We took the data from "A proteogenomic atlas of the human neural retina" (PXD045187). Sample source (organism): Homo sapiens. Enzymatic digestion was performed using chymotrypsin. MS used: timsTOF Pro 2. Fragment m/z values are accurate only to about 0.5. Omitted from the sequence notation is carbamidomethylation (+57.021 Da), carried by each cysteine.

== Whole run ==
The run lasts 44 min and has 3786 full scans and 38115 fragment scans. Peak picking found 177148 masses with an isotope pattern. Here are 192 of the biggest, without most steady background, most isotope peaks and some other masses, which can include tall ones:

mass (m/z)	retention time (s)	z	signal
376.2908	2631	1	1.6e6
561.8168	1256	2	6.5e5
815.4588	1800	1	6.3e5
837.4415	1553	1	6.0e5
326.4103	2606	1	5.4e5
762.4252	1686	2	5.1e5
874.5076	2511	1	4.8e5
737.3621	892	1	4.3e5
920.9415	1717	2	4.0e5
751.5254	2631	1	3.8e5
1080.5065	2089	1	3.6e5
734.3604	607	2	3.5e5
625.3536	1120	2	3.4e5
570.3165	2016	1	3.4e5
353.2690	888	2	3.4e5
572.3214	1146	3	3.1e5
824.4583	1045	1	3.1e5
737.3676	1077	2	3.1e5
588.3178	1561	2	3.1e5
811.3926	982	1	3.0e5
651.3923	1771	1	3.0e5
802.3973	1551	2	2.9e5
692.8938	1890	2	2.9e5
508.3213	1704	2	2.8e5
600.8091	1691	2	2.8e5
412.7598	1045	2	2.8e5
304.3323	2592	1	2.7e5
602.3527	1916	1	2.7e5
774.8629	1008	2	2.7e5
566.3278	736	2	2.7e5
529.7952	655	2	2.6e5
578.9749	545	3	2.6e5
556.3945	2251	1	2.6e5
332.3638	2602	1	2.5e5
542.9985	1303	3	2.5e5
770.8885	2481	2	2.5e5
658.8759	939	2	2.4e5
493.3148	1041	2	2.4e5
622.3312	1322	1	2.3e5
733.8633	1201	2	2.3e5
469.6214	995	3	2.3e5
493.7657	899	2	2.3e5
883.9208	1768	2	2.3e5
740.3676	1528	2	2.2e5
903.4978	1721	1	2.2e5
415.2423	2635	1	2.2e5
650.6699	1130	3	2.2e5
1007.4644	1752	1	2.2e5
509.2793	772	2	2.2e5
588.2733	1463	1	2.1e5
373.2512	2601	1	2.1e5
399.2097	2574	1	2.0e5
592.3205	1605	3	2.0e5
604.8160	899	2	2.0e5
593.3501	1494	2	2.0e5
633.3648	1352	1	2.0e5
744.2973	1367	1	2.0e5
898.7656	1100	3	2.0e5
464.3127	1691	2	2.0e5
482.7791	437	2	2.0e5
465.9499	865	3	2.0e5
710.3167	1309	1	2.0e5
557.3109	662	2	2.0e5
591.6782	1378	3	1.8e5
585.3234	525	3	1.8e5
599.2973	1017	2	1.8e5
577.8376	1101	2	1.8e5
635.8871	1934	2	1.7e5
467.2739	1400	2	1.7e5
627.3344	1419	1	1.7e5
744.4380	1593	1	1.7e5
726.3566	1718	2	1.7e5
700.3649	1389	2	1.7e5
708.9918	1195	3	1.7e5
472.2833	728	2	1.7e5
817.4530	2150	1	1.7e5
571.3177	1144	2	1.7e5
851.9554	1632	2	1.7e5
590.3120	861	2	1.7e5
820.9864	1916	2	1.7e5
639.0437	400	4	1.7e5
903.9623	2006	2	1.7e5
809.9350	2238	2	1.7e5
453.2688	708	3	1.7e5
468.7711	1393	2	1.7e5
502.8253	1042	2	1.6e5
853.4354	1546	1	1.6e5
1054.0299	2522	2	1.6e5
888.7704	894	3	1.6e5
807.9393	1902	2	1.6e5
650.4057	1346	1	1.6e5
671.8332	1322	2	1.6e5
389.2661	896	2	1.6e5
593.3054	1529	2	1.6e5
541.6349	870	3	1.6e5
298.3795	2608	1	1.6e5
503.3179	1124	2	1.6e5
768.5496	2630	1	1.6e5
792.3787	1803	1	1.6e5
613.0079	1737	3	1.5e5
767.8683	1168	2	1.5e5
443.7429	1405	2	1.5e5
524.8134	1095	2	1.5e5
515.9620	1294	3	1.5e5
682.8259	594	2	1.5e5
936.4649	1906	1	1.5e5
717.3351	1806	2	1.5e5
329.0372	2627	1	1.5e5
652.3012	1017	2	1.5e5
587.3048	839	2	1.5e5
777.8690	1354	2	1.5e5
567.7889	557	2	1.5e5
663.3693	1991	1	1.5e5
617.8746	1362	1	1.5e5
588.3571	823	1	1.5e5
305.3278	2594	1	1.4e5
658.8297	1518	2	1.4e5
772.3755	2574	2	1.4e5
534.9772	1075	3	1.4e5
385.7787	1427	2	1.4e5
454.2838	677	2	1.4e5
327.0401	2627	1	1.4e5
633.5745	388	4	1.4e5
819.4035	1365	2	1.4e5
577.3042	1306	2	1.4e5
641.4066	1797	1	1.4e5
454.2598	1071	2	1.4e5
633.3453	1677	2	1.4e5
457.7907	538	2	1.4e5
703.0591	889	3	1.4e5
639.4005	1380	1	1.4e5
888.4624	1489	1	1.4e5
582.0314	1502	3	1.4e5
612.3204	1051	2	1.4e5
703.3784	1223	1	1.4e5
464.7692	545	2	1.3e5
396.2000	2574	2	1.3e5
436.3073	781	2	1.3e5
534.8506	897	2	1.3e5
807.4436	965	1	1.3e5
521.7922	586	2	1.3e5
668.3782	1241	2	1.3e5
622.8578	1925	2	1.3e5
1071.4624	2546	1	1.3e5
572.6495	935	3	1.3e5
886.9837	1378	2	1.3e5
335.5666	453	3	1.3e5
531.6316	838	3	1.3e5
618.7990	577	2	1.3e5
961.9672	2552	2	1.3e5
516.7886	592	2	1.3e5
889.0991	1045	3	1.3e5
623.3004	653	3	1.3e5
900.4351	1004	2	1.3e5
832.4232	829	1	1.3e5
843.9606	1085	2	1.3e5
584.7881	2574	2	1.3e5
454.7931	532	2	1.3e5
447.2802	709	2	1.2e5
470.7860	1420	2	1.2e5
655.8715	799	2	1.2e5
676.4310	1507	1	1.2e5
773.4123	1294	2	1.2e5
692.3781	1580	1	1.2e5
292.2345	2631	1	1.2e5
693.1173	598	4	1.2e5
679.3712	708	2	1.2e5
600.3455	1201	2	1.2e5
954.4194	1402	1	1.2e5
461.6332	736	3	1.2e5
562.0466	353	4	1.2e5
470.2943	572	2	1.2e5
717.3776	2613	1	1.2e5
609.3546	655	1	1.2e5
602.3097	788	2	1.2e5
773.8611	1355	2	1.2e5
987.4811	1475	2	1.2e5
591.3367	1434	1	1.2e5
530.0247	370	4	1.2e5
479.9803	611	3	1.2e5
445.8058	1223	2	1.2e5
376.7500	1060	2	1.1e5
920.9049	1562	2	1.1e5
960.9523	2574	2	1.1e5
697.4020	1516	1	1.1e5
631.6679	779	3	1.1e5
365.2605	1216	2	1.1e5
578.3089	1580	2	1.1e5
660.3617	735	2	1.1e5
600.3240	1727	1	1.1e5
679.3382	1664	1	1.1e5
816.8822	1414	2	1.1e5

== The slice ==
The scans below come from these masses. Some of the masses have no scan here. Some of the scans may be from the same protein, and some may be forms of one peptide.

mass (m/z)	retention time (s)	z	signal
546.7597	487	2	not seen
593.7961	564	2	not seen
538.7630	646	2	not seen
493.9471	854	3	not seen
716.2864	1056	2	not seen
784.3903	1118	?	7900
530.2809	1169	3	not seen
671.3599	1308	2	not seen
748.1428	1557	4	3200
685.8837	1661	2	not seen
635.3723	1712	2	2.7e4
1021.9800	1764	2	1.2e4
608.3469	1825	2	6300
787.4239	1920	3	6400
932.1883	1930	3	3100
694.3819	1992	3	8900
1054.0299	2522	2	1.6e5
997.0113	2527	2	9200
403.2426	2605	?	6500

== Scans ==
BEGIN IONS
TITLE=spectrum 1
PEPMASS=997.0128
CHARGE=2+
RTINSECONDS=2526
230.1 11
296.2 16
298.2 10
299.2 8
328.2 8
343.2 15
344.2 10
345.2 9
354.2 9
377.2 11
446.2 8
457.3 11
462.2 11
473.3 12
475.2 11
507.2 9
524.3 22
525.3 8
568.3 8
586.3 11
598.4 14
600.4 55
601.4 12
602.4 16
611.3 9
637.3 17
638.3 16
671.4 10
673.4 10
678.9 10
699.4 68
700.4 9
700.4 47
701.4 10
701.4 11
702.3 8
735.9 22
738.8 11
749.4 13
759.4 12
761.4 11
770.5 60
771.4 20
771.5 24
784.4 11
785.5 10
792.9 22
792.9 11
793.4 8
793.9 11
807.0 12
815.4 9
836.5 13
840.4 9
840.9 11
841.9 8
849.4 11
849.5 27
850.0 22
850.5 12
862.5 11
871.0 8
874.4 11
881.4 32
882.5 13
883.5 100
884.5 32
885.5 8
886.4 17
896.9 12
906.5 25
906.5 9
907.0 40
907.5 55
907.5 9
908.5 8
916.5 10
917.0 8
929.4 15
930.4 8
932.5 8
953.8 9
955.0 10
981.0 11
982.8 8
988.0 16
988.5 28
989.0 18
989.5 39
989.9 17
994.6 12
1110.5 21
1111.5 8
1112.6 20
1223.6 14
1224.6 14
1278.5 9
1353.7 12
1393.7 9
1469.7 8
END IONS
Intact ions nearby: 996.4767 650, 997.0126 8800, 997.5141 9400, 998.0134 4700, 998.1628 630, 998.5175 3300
First choice: SGKVDIVAINDPFIDLNY
Estimated probability: 0.99
Peak labels: 883.5 b9, 699.4 b7, 770.5 b8, 600.4 b6, 907.0 b17++, 881.4 y7, 884.5 b9 isotope, 524.3 y4, 1110.5 y9, 771.4 b8 isotope, 1112.6 b11, 637.3 y5, 296.2 y2, 988.0 p-H2O++, 1223.6 y10, 882.5 y7 isotope, 601.4 b6 isotope, 784.4 y6, 671.4 a7, 354.2 b4-H2O, 507.2 y4-NH3, 1393.7 y12, 700.4 b7 isotope, 525.3 y4 isotope, 1469.7 b14, 1111.5 y9 isotope

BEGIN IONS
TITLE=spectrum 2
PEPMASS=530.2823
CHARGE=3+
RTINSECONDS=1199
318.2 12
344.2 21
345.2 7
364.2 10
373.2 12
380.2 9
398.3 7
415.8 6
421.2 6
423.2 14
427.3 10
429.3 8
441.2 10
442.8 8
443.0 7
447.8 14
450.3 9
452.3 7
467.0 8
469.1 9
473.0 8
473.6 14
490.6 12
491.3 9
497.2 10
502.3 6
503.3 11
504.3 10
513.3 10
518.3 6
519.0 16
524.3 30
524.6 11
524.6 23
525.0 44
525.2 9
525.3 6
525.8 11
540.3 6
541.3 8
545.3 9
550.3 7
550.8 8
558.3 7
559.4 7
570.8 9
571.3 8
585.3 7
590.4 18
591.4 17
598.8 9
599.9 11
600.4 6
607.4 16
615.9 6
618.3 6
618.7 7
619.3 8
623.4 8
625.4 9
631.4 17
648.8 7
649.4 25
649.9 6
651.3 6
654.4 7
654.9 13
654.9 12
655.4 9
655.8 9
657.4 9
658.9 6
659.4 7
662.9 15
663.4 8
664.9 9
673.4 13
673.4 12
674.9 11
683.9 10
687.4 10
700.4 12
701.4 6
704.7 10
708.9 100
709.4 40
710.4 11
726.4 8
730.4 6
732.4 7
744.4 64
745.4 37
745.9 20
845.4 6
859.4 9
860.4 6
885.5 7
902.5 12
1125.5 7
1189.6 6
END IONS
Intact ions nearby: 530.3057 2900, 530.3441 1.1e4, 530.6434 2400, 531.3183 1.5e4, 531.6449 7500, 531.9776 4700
First choice: TATQKTVDGPSGKLW
Estimated probability: 0.99
Peak labels: 708.9 y13++, 744.4 y7 or y14++, 524.3 p-H2O+++, 344.2 y6++, 590.4 y5, 631.4 b6, 423.2 b8++, 902.5 b9, 318.2 y2, 503.3 y4, 687.4 y6, 513.3 b5-NH3, 859.4 y8, 442.8 b9-H2O++, 726.4 y7-H2O, 429.3 y3-NH3, 885.5 b9-NH3, 1125.5 b12-H2O, 730.4 b7, 860.4 y8 isotope, 845.4 b8, 502.3 a5

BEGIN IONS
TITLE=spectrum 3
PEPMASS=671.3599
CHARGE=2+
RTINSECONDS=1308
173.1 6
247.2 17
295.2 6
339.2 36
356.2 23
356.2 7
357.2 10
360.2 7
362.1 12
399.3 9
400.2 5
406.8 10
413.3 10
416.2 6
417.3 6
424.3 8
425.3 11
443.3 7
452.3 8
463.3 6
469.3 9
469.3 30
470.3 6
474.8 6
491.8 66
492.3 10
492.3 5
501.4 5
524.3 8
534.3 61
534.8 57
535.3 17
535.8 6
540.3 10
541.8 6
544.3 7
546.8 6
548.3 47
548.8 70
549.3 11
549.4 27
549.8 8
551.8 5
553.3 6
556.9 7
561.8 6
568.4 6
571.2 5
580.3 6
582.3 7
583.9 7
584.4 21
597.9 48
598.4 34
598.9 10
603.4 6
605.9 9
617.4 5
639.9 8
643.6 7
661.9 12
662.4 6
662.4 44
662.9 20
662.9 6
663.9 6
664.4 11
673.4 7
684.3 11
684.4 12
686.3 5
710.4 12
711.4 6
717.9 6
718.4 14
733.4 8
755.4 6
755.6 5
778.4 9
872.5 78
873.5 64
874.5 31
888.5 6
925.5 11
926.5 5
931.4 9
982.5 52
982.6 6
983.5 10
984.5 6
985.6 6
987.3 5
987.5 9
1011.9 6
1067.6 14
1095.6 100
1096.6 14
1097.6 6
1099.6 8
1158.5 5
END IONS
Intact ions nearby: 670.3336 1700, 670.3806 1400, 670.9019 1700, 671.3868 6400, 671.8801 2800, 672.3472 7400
First choice: AKVIHDNFGIVE
Estimated probability: 0.99
Peak labels: 1095.6 b10, 491.8 b9++, 982.5 b9, 597.9 b11++, 548.3 b10++, 662.4 p-H2O++, 247.2 y2, 1096.6 b10 isotope, 925.5 b8, 664.4 b6, 778.4 b7, 399.3 y4-H2O, 360.2 y3, 926.5 b8 isotope

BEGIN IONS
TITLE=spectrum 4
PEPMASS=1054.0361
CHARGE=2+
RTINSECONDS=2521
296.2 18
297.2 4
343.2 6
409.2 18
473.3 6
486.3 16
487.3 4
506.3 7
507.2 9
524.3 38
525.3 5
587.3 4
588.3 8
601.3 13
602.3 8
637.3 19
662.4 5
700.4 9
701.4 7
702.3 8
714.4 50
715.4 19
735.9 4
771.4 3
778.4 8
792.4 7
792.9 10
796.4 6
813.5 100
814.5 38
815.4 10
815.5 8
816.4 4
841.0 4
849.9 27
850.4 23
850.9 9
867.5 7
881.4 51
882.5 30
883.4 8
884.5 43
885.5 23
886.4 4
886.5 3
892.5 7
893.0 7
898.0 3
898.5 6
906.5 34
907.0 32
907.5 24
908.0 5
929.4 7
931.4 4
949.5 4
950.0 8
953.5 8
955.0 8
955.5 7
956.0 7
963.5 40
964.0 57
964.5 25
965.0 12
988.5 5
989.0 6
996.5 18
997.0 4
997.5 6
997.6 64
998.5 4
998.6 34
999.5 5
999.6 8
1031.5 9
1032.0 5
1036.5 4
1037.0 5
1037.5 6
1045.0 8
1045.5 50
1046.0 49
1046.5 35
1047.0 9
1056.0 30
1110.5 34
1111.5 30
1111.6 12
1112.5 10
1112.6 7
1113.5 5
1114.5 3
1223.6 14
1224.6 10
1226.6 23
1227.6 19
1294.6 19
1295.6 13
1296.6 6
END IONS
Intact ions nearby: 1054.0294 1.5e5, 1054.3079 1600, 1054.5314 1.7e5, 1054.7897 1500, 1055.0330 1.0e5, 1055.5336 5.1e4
Compared with scan 1, this peptide measures about 114.05 Da heavier. Recurring here: that scan's y2, y4, y5, y7, y9 and y10. Moved by the same mass: that scan's b6 to 714.4 (b7 here), b7 to 813.5 (b8 here), b8 to 884.5 (b9 here), b9 to 997.6 (b10 here), b11 to 1226.6 (b12 here).
First choice: NSGKVDIVAINDPFIDLNY
Estimated probability: 0.99
Peak labels: 813.5 b8, 997.6 b10, 881.4 y7, 1045.5 p-H2O++, 714.4 b7, 1046.0 p-NH3++, 884.5 b9, 963.5 b18++, 814.5 b8 isotope, 524.3 y4, 906.5 b17++, 1110.5 y9, 1111.5 y9 isotope, 882.5 y7 isotope, 849.9 b16++, 885.5 b9 isotope, 1226.6 b12, 715.4 b7 isotope, 637.3 y5, 1227.6 b12 isotope, 1294.6 y11, 996.5 y8, 296.2 y2, 409.2 y3, 486.3 b5, 1223.6 y10, 1295.6 y11 isotope, 601.3 b6, 1224.6 y10 isotope, 507.2 y4-NH3, 953.5 y17++, 506.3 y4-H2O, 867.5 b9-NH3, 796.4 b8-NH3, 525.3 y4 isotope, 997.0 y18++, 487.3 b5 isotope, 998.5 b10 isotope

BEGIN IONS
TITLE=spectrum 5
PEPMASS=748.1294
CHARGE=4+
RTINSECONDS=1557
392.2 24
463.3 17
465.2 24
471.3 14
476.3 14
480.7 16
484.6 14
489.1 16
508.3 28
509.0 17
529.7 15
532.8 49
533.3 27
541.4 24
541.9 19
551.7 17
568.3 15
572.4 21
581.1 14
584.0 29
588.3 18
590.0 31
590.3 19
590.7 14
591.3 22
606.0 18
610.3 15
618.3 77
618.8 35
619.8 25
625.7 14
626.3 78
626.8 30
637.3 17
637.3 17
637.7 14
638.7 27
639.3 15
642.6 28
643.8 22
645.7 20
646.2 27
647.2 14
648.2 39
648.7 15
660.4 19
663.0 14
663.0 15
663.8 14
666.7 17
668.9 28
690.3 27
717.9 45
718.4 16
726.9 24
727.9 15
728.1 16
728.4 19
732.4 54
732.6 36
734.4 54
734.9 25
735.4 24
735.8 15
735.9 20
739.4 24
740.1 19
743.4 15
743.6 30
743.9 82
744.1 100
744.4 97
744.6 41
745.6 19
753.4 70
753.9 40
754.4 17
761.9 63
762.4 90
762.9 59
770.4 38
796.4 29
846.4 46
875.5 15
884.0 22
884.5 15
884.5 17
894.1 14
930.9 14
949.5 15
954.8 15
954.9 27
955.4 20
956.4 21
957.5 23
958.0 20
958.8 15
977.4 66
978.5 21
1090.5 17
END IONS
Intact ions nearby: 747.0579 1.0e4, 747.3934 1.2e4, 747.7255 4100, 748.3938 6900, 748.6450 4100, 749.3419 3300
First choice: QGGAKRVIISAPSADAPM[Oxidation]FVMGVNHEKY
Estimated probability: 0.98
Peak labels: 743.9 p-H2O++++, 977.4 y8, 761.9 b16++, 734.4 y12++ or b22+++, 846.4 y7, 590.0 b12++ or b18+++, 668.9 b14++, 690.3 y5, 957.5 b19++, 884.0 b18++, 978.5 y8 isotope, 1090.5 y20++

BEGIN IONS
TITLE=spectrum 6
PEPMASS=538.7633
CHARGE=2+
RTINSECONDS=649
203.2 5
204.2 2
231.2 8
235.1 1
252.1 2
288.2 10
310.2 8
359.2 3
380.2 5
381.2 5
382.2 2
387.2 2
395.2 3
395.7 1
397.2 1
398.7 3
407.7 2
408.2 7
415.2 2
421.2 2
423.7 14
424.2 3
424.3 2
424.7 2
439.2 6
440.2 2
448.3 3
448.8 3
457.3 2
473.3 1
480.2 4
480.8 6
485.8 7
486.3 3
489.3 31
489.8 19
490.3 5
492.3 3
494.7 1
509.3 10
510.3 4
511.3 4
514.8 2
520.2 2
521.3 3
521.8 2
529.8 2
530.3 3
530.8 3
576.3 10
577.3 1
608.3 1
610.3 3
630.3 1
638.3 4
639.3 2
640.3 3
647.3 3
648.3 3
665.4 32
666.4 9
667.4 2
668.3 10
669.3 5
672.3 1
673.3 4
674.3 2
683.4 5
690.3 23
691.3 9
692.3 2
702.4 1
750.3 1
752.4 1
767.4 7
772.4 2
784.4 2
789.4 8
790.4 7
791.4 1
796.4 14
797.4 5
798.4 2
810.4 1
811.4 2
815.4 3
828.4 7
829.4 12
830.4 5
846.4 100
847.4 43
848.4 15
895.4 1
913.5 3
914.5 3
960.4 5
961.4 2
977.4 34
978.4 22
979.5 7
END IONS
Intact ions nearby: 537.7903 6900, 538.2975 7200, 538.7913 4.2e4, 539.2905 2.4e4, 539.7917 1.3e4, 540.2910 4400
Against scan 5, the neutral mass is about 1912.98 Da lighter. Recurring here: that scan's y5, y7 and y8.
First choice: VMGVNHEKY
Estimated probability: 0.99
Peak labels: 846.4 y7, 847.4 y7 isotope, 977.4 y8, 489.3 y8++, 690.3 y5, 978.4 y8 isotope, 423.7 y7++, 829.4 y7-NH3, 576.3 y4, 288.2 b3, 691.3 y5 isotope, 310.2 y2, 231.2 b2, 789.4 y6, 767.4 b7, 828.4 y7-H2O, 439.2 y3, 960.4 y8-NH3, 830.4 y7-NH3 isotope, 203.2 a2, 673.3 y5-NH3, 638.3 b6, 610.3 a6, 359.2 a4, 387.2 b4, 440.2 y3 isotope, 421.2 y3-H2O, 772.4 y6-NH3, 961.4 y8-NH3 isotope, 674.3 y5-NH3 isotope, 577.3 y4 isotope

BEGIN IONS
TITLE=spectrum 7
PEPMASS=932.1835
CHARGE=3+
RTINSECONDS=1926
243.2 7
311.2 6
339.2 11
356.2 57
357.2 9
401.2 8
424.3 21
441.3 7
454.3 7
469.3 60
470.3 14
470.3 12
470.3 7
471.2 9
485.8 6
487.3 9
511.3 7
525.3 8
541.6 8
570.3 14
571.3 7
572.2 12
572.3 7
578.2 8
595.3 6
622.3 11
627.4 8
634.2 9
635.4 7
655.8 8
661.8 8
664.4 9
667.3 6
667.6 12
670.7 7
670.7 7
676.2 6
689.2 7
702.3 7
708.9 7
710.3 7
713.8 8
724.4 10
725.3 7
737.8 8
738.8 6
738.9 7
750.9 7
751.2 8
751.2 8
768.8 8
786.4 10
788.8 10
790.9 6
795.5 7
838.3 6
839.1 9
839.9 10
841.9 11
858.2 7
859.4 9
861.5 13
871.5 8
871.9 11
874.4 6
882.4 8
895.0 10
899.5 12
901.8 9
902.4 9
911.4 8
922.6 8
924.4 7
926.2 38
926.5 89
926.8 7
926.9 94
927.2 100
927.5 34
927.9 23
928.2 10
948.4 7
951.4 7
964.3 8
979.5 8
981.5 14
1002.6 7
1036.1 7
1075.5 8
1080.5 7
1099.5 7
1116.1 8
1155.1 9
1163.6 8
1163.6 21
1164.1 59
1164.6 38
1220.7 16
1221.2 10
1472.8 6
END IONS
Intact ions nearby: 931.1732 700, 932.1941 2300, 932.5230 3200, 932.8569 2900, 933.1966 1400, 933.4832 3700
First choice: PVIRSNINGKQCGRLKNPKLMNRT
Estimated probability: 0.65
Peak labels: 926.5 p-H2O+++, 667.6 b6, 634.2 y5, 859.4 y7, 487.3 y8++, 525.3 a5, 922.6 y15++, 790.9 b14++

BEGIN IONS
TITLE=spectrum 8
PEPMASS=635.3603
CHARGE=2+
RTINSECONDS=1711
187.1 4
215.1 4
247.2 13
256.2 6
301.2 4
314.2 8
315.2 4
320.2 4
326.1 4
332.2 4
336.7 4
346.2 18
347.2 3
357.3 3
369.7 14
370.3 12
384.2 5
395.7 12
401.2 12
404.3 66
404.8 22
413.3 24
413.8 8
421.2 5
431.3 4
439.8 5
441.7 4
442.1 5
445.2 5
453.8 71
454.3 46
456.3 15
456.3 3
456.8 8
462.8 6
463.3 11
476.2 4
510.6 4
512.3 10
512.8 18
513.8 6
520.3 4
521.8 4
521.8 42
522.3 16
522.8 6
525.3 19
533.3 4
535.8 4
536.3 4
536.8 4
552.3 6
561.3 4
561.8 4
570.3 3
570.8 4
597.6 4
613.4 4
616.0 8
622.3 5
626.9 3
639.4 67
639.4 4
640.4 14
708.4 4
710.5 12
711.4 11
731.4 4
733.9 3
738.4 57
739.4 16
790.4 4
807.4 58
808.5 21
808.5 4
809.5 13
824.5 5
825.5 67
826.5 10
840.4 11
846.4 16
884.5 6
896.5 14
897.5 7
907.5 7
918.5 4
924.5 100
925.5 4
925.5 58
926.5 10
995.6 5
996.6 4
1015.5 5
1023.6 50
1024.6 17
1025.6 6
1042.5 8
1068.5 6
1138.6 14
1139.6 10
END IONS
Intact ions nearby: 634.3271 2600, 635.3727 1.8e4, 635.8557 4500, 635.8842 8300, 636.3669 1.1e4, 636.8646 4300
First choice: RVPTANVSVVDL
Estimated probability: 0.99
Peak labels: 924.5 b9, 639.4 b6, 825.5 b8, 807.4 b8-H2O, 738.4 b7, 1023.6 b10, 454.3 b4, 413.3 b8++, 525.3 b5, 346.2 y3, 1024.6 b10 isotope, 739.4 b7 isotope, 896.5 a9, 1138.6 b11, 369.7 b7++, 247.2 y2, 710.5 a7, 1139.6 b11 isotope, 512.3 b10++, 826.5 b8 isotope, 907.5 b9-NH3, 256.2 b2, 995.6 a10, 445.2 y4, 622.3 b6-NH3, 613.4 y6-H2O, 925.5 b9 isotope

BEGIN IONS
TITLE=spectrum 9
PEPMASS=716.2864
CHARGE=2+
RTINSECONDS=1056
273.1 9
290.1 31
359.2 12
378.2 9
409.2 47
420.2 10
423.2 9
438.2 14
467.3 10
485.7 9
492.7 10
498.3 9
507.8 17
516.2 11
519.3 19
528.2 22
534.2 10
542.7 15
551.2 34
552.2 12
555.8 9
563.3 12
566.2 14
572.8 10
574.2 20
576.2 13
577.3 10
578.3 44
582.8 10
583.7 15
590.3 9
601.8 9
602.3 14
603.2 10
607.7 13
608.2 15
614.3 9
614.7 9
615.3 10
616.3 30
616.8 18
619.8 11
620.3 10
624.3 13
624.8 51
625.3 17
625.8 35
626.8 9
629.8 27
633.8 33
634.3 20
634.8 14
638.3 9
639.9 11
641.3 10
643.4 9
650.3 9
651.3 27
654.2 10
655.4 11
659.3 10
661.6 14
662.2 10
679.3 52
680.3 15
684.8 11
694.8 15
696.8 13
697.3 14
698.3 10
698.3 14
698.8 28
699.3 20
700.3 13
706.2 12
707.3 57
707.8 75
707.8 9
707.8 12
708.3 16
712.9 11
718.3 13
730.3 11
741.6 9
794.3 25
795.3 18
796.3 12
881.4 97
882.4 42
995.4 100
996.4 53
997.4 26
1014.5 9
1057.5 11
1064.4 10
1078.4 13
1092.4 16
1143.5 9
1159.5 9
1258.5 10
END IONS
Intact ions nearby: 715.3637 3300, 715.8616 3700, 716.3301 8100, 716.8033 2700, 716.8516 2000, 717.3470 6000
First choice: SSDFNSDTHSSTF
Estimated probability: 0.99
Peak labels: 995.4 y9, 881.4 y8, 707.3 p-H2O++, 996.4 y9 isotope, 679.3 y6, 409.2 a4, 578.3 y5, 882.4 y8 isotope, 551.2 b5, 633.8 b12++, 290.1 b3, 794.3 y7, 680.3 y6 isotope, 1078.4 b10, 552.2 b5 isotope, 620.3 b6-H2O, 534.2 b5-NH3, 423.2 y4-H2O, 638.3 b6

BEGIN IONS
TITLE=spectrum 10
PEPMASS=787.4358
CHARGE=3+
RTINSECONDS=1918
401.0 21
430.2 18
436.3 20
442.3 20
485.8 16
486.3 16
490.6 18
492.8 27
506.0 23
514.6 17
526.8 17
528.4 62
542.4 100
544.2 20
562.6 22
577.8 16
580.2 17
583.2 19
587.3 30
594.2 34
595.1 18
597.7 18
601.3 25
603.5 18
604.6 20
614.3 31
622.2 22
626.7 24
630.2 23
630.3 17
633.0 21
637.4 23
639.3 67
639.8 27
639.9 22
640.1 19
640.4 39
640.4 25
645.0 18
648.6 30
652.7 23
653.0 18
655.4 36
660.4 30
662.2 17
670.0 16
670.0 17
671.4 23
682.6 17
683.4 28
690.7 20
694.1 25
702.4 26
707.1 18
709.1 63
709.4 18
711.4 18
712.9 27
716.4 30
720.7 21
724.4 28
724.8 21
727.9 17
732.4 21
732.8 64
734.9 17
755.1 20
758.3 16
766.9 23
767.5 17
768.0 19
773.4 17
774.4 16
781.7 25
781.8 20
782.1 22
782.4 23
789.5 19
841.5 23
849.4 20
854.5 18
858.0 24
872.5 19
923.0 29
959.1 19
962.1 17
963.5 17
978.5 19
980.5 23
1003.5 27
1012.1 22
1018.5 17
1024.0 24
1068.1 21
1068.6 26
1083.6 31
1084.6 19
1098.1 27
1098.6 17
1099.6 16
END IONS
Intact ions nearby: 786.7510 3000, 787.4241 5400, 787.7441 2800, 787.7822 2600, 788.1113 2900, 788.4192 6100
First choice: STGAAKAVGKVIPELNGKLTGMAF
Estimated probability: 0.50
Peak labels: 542.4 b12++, 639.3 y6, 732.8 b23+++, 709.1 b22+++, 655.4 b14++, 1083.6 b12, 587.3 b7, 923.0 y18++, 1098.1 b23++, 1084.6 b12 isotope, 767.5 y7

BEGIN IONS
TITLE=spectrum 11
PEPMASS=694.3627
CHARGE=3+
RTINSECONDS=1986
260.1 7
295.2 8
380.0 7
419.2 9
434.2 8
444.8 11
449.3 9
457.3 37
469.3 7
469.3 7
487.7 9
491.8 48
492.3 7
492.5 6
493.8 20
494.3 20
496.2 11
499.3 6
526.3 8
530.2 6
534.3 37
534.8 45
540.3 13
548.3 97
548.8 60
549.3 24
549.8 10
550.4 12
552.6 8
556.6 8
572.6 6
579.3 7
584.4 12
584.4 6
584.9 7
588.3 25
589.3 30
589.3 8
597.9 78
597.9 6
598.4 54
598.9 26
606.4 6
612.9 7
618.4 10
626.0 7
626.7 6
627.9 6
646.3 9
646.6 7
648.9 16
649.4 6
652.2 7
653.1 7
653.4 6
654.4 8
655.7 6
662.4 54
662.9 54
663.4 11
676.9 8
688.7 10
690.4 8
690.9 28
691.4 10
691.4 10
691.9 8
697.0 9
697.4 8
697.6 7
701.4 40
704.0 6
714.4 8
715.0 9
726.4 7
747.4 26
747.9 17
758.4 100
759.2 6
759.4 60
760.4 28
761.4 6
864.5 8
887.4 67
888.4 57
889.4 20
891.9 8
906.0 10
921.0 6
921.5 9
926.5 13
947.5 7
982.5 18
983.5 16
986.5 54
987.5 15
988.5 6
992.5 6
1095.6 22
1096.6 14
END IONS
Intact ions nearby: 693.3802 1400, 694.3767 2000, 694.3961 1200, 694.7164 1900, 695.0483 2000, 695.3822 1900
Relative to scan 3, this peptide measures about 739.36 Da heavier. Shared peaks include scan 3's b9, b9++, b10, b10++ and b11++. Moved by the same mass: that scan's y2 to 986.5 (y9 here).
First choice: AKVIHDNFGIVEGLMTTVH
Estimated probability: 0.99
Peak labels: 758.4 y7, 548.3 b10++, 597.9 b11++, 887.4 y8, 662.4 b12++, 986.5 y9, 491.8 b9++, 701.4 y6, 457.3 y4, 690.9 b13++, 747.4 b14++, 588.3 y5, 1095.6 b10, 493.8 y9++, 982.5 b9, 987.5 y9 isotope, 1096.6 b10 isotope, 688.7 p-H2O+++, 646.3 b6-H2O, 891.9 y16++

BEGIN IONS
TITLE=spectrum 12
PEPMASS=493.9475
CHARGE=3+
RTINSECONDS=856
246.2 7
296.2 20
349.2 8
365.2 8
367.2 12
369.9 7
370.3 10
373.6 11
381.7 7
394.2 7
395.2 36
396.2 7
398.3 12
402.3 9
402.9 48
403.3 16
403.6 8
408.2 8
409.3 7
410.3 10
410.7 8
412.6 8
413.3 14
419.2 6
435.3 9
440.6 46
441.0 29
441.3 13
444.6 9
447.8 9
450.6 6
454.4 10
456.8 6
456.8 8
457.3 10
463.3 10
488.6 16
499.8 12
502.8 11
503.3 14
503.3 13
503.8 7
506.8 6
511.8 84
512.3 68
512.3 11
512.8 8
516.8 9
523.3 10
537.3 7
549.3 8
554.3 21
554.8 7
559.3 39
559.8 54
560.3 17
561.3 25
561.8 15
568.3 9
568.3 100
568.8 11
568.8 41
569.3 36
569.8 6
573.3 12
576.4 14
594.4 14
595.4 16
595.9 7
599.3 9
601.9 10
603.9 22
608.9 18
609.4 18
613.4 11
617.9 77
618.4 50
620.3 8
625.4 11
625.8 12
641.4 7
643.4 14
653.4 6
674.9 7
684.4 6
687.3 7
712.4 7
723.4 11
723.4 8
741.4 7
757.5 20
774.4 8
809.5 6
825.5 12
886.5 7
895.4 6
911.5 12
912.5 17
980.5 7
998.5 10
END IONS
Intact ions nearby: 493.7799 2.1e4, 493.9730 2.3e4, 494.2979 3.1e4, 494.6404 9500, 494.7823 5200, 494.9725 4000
First choice: HGTVKAENGKLVIN
Estimated probability: 0.99
Peak labels: 511.8 b10++, 617.9 b12++, 559.3 b11-H2O++, 395.2 b4, 296.2 b3, 757.5 y7, 643.4 y6 or y12++, 594.4 b6, 576.4 b6-H2O, 441.3 y4-NH3, 723.4 b7, 625.4 y6-H2O, 523.3 b5, 447.8 b9++, 568.3 b11++ or y5-H2O, 396.2 b4 isotope, 886.5 y8, 246.2 y2, 419.2 b8++

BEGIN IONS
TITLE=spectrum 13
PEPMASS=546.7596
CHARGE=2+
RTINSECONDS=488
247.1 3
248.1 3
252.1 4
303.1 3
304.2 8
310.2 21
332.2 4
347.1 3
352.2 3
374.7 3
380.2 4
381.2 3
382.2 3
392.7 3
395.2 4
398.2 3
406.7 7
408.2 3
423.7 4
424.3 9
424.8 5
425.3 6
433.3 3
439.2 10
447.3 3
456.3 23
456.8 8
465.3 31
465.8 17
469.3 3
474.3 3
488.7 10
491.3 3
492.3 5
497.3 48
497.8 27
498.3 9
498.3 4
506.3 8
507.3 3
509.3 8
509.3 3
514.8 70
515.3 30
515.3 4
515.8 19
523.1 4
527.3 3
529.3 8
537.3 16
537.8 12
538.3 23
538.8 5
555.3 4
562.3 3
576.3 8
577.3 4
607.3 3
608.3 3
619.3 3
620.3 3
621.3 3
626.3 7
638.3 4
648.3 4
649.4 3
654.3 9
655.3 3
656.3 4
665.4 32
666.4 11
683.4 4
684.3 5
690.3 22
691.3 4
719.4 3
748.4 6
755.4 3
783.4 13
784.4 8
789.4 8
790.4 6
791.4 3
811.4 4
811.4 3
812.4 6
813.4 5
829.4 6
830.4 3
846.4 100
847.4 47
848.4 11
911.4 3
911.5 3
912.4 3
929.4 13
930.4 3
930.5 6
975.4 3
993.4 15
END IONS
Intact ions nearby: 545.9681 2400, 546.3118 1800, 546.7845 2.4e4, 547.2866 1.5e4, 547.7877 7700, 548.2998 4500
Against scan 6, the neutral mass is about 15.99 Da heavier. Recurring here: scan 6's y2, y3, y4, y5, y6 and y7. Moved by the same mass: scan 6's b2 to 247.1, b3 to 304.2, b6 to 654.3, b7 to 783.4, y8 to 993.4.
First choice: VM[Oxidation]GVNHEKY
Estimated probability: 0.99
Peak labels: 846.4 y7, 497.3 y8++, 847.4 y7 isotope, 456.3 b8++, 690.3 y5, 310.2 y2, 993.4 y8, 783.4 b7, 537.8 p-H2O++, 439.2 y3, 654.3 b6, 784.4 b7 isotope, 789.4 y6, 576.3 y4, 304.2 b3, 829.4 y7-NH3, 577.3 y4 isotope, 691.3 y5 isotope, 911.5 b8, 975.4 y8-H2O, 247.1 b2, 655.3 b6 isotope, 830.4 y7-NH3 isotope

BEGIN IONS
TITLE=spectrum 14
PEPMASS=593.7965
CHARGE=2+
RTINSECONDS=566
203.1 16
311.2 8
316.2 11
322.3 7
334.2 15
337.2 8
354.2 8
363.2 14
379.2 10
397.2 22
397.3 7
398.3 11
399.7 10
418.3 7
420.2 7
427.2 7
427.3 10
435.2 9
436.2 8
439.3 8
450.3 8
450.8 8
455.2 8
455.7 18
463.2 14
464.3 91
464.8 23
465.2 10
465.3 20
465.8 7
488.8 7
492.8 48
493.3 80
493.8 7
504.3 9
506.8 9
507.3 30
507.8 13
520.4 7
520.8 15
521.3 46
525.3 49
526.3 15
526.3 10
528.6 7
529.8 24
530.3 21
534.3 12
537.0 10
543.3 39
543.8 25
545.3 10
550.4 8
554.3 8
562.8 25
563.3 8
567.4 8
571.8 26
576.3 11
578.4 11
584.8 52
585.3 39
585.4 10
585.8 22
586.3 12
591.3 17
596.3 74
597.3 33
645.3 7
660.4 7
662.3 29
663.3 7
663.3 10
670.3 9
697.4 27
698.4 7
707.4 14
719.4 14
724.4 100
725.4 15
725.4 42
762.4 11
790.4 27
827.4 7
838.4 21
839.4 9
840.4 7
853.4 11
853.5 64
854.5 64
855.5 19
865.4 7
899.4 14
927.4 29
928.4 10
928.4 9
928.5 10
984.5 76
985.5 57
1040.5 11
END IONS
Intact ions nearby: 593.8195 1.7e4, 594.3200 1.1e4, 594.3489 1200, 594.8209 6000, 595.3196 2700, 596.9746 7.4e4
First choice: TTMEKAGAHLQ
Estimated probability: 0.99
Peak labels: 724.4 y7, 464.3 b9++, 984.5 y9, 596.3 y6, 853.5 y8, 985.5 y9 isotope, 584.8 p-H2O++, 525.3 y5, 492.8 y9++, 543.3 y10++, 597.3 y6 isotope, 927.4 b9, 662.3 b6, 790.4 b8, 397.2 y3, 591.3 b5, 203.1 b2, 526.3 y5 isotope, 725.4 y7 isotope, 334.2 b3, 719.4 b7, 463.2 b4, 707.4 y7-NH3, 316.2 b3-H2O, 1040.5 b10, 379.2 y3-H2O, 427.3 y8++, 928.4 b9 isotope, 435.2 a4, 450.3 y4-H2O, 563.3 a5, 663.3 b6 isotope, 645.3 b6-NH3, 418.3 y8-H2O++

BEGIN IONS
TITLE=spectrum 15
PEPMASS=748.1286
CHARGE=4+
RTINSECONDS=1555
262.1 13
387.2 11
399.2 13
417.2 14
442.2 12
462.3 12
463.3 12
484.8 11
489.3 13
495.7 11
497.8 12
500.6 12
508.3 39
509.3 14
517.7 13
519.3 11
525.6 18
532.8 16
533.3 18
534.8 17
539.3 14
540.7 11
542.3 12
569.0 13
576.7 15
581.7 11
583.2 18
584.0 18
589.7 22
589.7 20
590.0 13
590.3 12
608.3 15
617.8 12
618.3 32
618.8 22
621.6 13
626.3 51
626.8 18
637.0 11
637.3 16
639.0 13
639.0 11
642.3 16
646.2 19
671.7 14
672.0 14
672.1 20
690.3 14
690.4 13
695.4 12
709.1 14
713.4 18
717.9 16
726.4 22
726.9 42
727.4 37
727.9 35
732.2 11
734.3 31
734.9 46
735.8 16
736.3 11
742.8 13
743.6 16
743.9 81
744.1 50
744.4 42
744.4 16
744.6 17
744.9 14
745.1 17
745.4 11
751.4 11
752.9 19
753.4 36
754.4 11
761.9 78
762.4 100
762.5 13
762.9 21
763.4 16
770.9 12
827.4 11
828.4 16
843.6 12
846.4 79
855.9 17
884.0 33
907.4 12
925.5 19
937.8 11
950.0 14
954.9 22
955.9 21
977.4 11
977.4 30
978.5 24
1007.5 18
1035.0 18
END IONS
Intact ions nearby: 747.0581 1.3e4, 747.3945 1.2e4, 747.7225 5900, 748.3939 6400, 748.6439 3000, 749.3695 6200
The same precursor as scan 5 and at about the same time. Shared peaks include scan 5's b16++, b18++, y5, y7 and y8.
First choice: QGGAKRVIISAPSADAPM[Oxidation]FVMGVNHEKY
Estimated probability: 0.95
Peak labels: 743.9 p-H2O++++, 846.4 y7, 761.9 b16++, 508.3 b16+++, 727.4 y20+++, 884.0 b18++, 734.3 y12++ or b22+++, 977.4 y8, 978.5 y8 isotope, 726.4 b15++, 690.3 y5, 442.2 b5, 827.4 y14++

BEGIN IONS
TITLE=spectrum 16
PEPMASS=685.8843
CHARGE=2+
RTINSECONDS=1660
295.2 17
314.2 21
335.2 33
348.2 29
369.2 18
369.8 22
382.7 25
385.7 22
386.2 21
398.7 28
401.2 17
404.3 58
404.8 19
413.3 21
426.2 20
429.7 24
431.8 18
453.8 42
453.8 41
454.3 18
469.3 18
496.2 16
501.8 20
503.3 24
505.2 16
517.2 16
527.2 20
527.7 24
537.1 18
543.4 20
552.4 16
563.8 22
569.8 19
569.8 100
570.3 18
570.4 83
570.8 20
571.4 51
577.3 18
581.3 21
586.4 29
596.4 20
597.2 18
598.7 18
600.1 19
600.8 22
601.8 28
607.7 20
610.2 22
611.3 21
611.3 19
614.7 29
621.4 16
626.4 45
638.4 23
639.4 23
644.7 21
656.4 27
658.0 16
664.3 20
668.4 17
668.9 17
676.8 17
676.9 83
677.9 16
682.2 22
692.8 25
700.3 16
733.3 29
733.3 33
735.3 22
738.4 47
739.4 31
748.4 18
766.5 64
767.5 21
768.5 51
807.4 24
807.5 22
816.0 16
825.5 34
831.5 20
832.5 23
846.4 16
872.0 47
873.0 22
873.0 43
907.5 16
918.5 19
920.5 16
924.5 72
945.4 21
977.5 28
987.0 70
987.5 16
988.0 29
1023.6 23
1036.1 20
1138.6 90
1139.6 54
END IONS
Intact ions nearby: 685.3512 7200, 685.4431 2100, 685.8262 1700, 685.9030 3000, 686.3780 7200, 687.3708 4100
Compared with scan 8, the neutral mass is about 101.05 Da heavier. Shared peaks include that scan's b4, b6, b7, b8, b9, b10 and b11. Moved by the same mass: scan 8's y2 to 348.2 (y3 here).
First choice: RVPTANVSVVDLT
Estimated probability: 0.99
Peak labels: 569.8 b11++, 1138.6 b11, 676.9 p-H2O++, 924.5 b9, 1139.6 b11 isotope, 738.4 b7, 626.4 b12++, 825.5 b8, 335.2 b3-H2O, 348.2 y3, 807.4 b8-H2O, 639.4 b6, 1023.6 b10, 454.3 b4, 846.4 y8, 907.5 b9-NH3, 621.4 b6-H2O

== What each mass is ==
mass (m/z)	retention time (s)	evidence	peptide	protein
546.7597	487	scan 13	VM[Oxidation]GVNHEKY	GAPDH
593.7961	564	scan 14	TTMEKAGAHLQ	GAPDH
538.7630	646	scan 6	VMGVNHEKY	GAPDH
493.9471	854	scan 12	HGTVKAENGKLVIN	GAPDH
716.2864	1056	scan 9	SSDFNSDTHSSTF	GAPDH
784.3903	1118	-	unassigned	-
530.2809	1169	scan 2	TATQKTVDGPSGKLW	GAPDH
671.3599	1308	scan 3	AKVIHDNFGIVE	GAPDH
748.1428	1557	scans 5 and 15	QGGAKRVIISAPSADAPM[Oxidation]FVMGVNHEKY	GAPDH
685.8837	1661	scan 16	RVPTANVSVVDLT	GAPDH
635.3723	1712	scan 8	RVPTANVSVVDL	GAPDH
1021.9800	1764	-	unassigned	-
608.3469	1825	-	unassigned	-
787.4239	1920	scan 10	STGAAKAVGKVIPELNGKLTGMAF (only a guess)	GAPDH, if the peptide is right
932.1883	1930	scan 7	PVIRSNINGKQCGRLKNPKLMNRT (uncertain)	-
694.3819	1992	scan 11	AKVIHDNFGIVEGLMTTVH	GAPDH
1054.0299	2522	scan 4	NSGKVDIVAINDPFIDLNY	GAPDH
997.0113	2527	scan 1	SGKVDIVAINDPFIDLNY	GAPDH
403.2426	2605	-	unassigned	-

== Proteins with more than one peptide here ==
- Scans 1, 2, 3, 4, 5, 6, 8, 9, 11, 12, 13, 14, 15 and 16: 12 peptides of Glyceraldehyde-3-phosphate dehydrogenase (GAPDH, P04406). These scans cover residues 24-42, 57-70, 103-140, 161-179, 182-196, 234-246 and 283-295 of its 335 residues. Scan 10 may belong here too.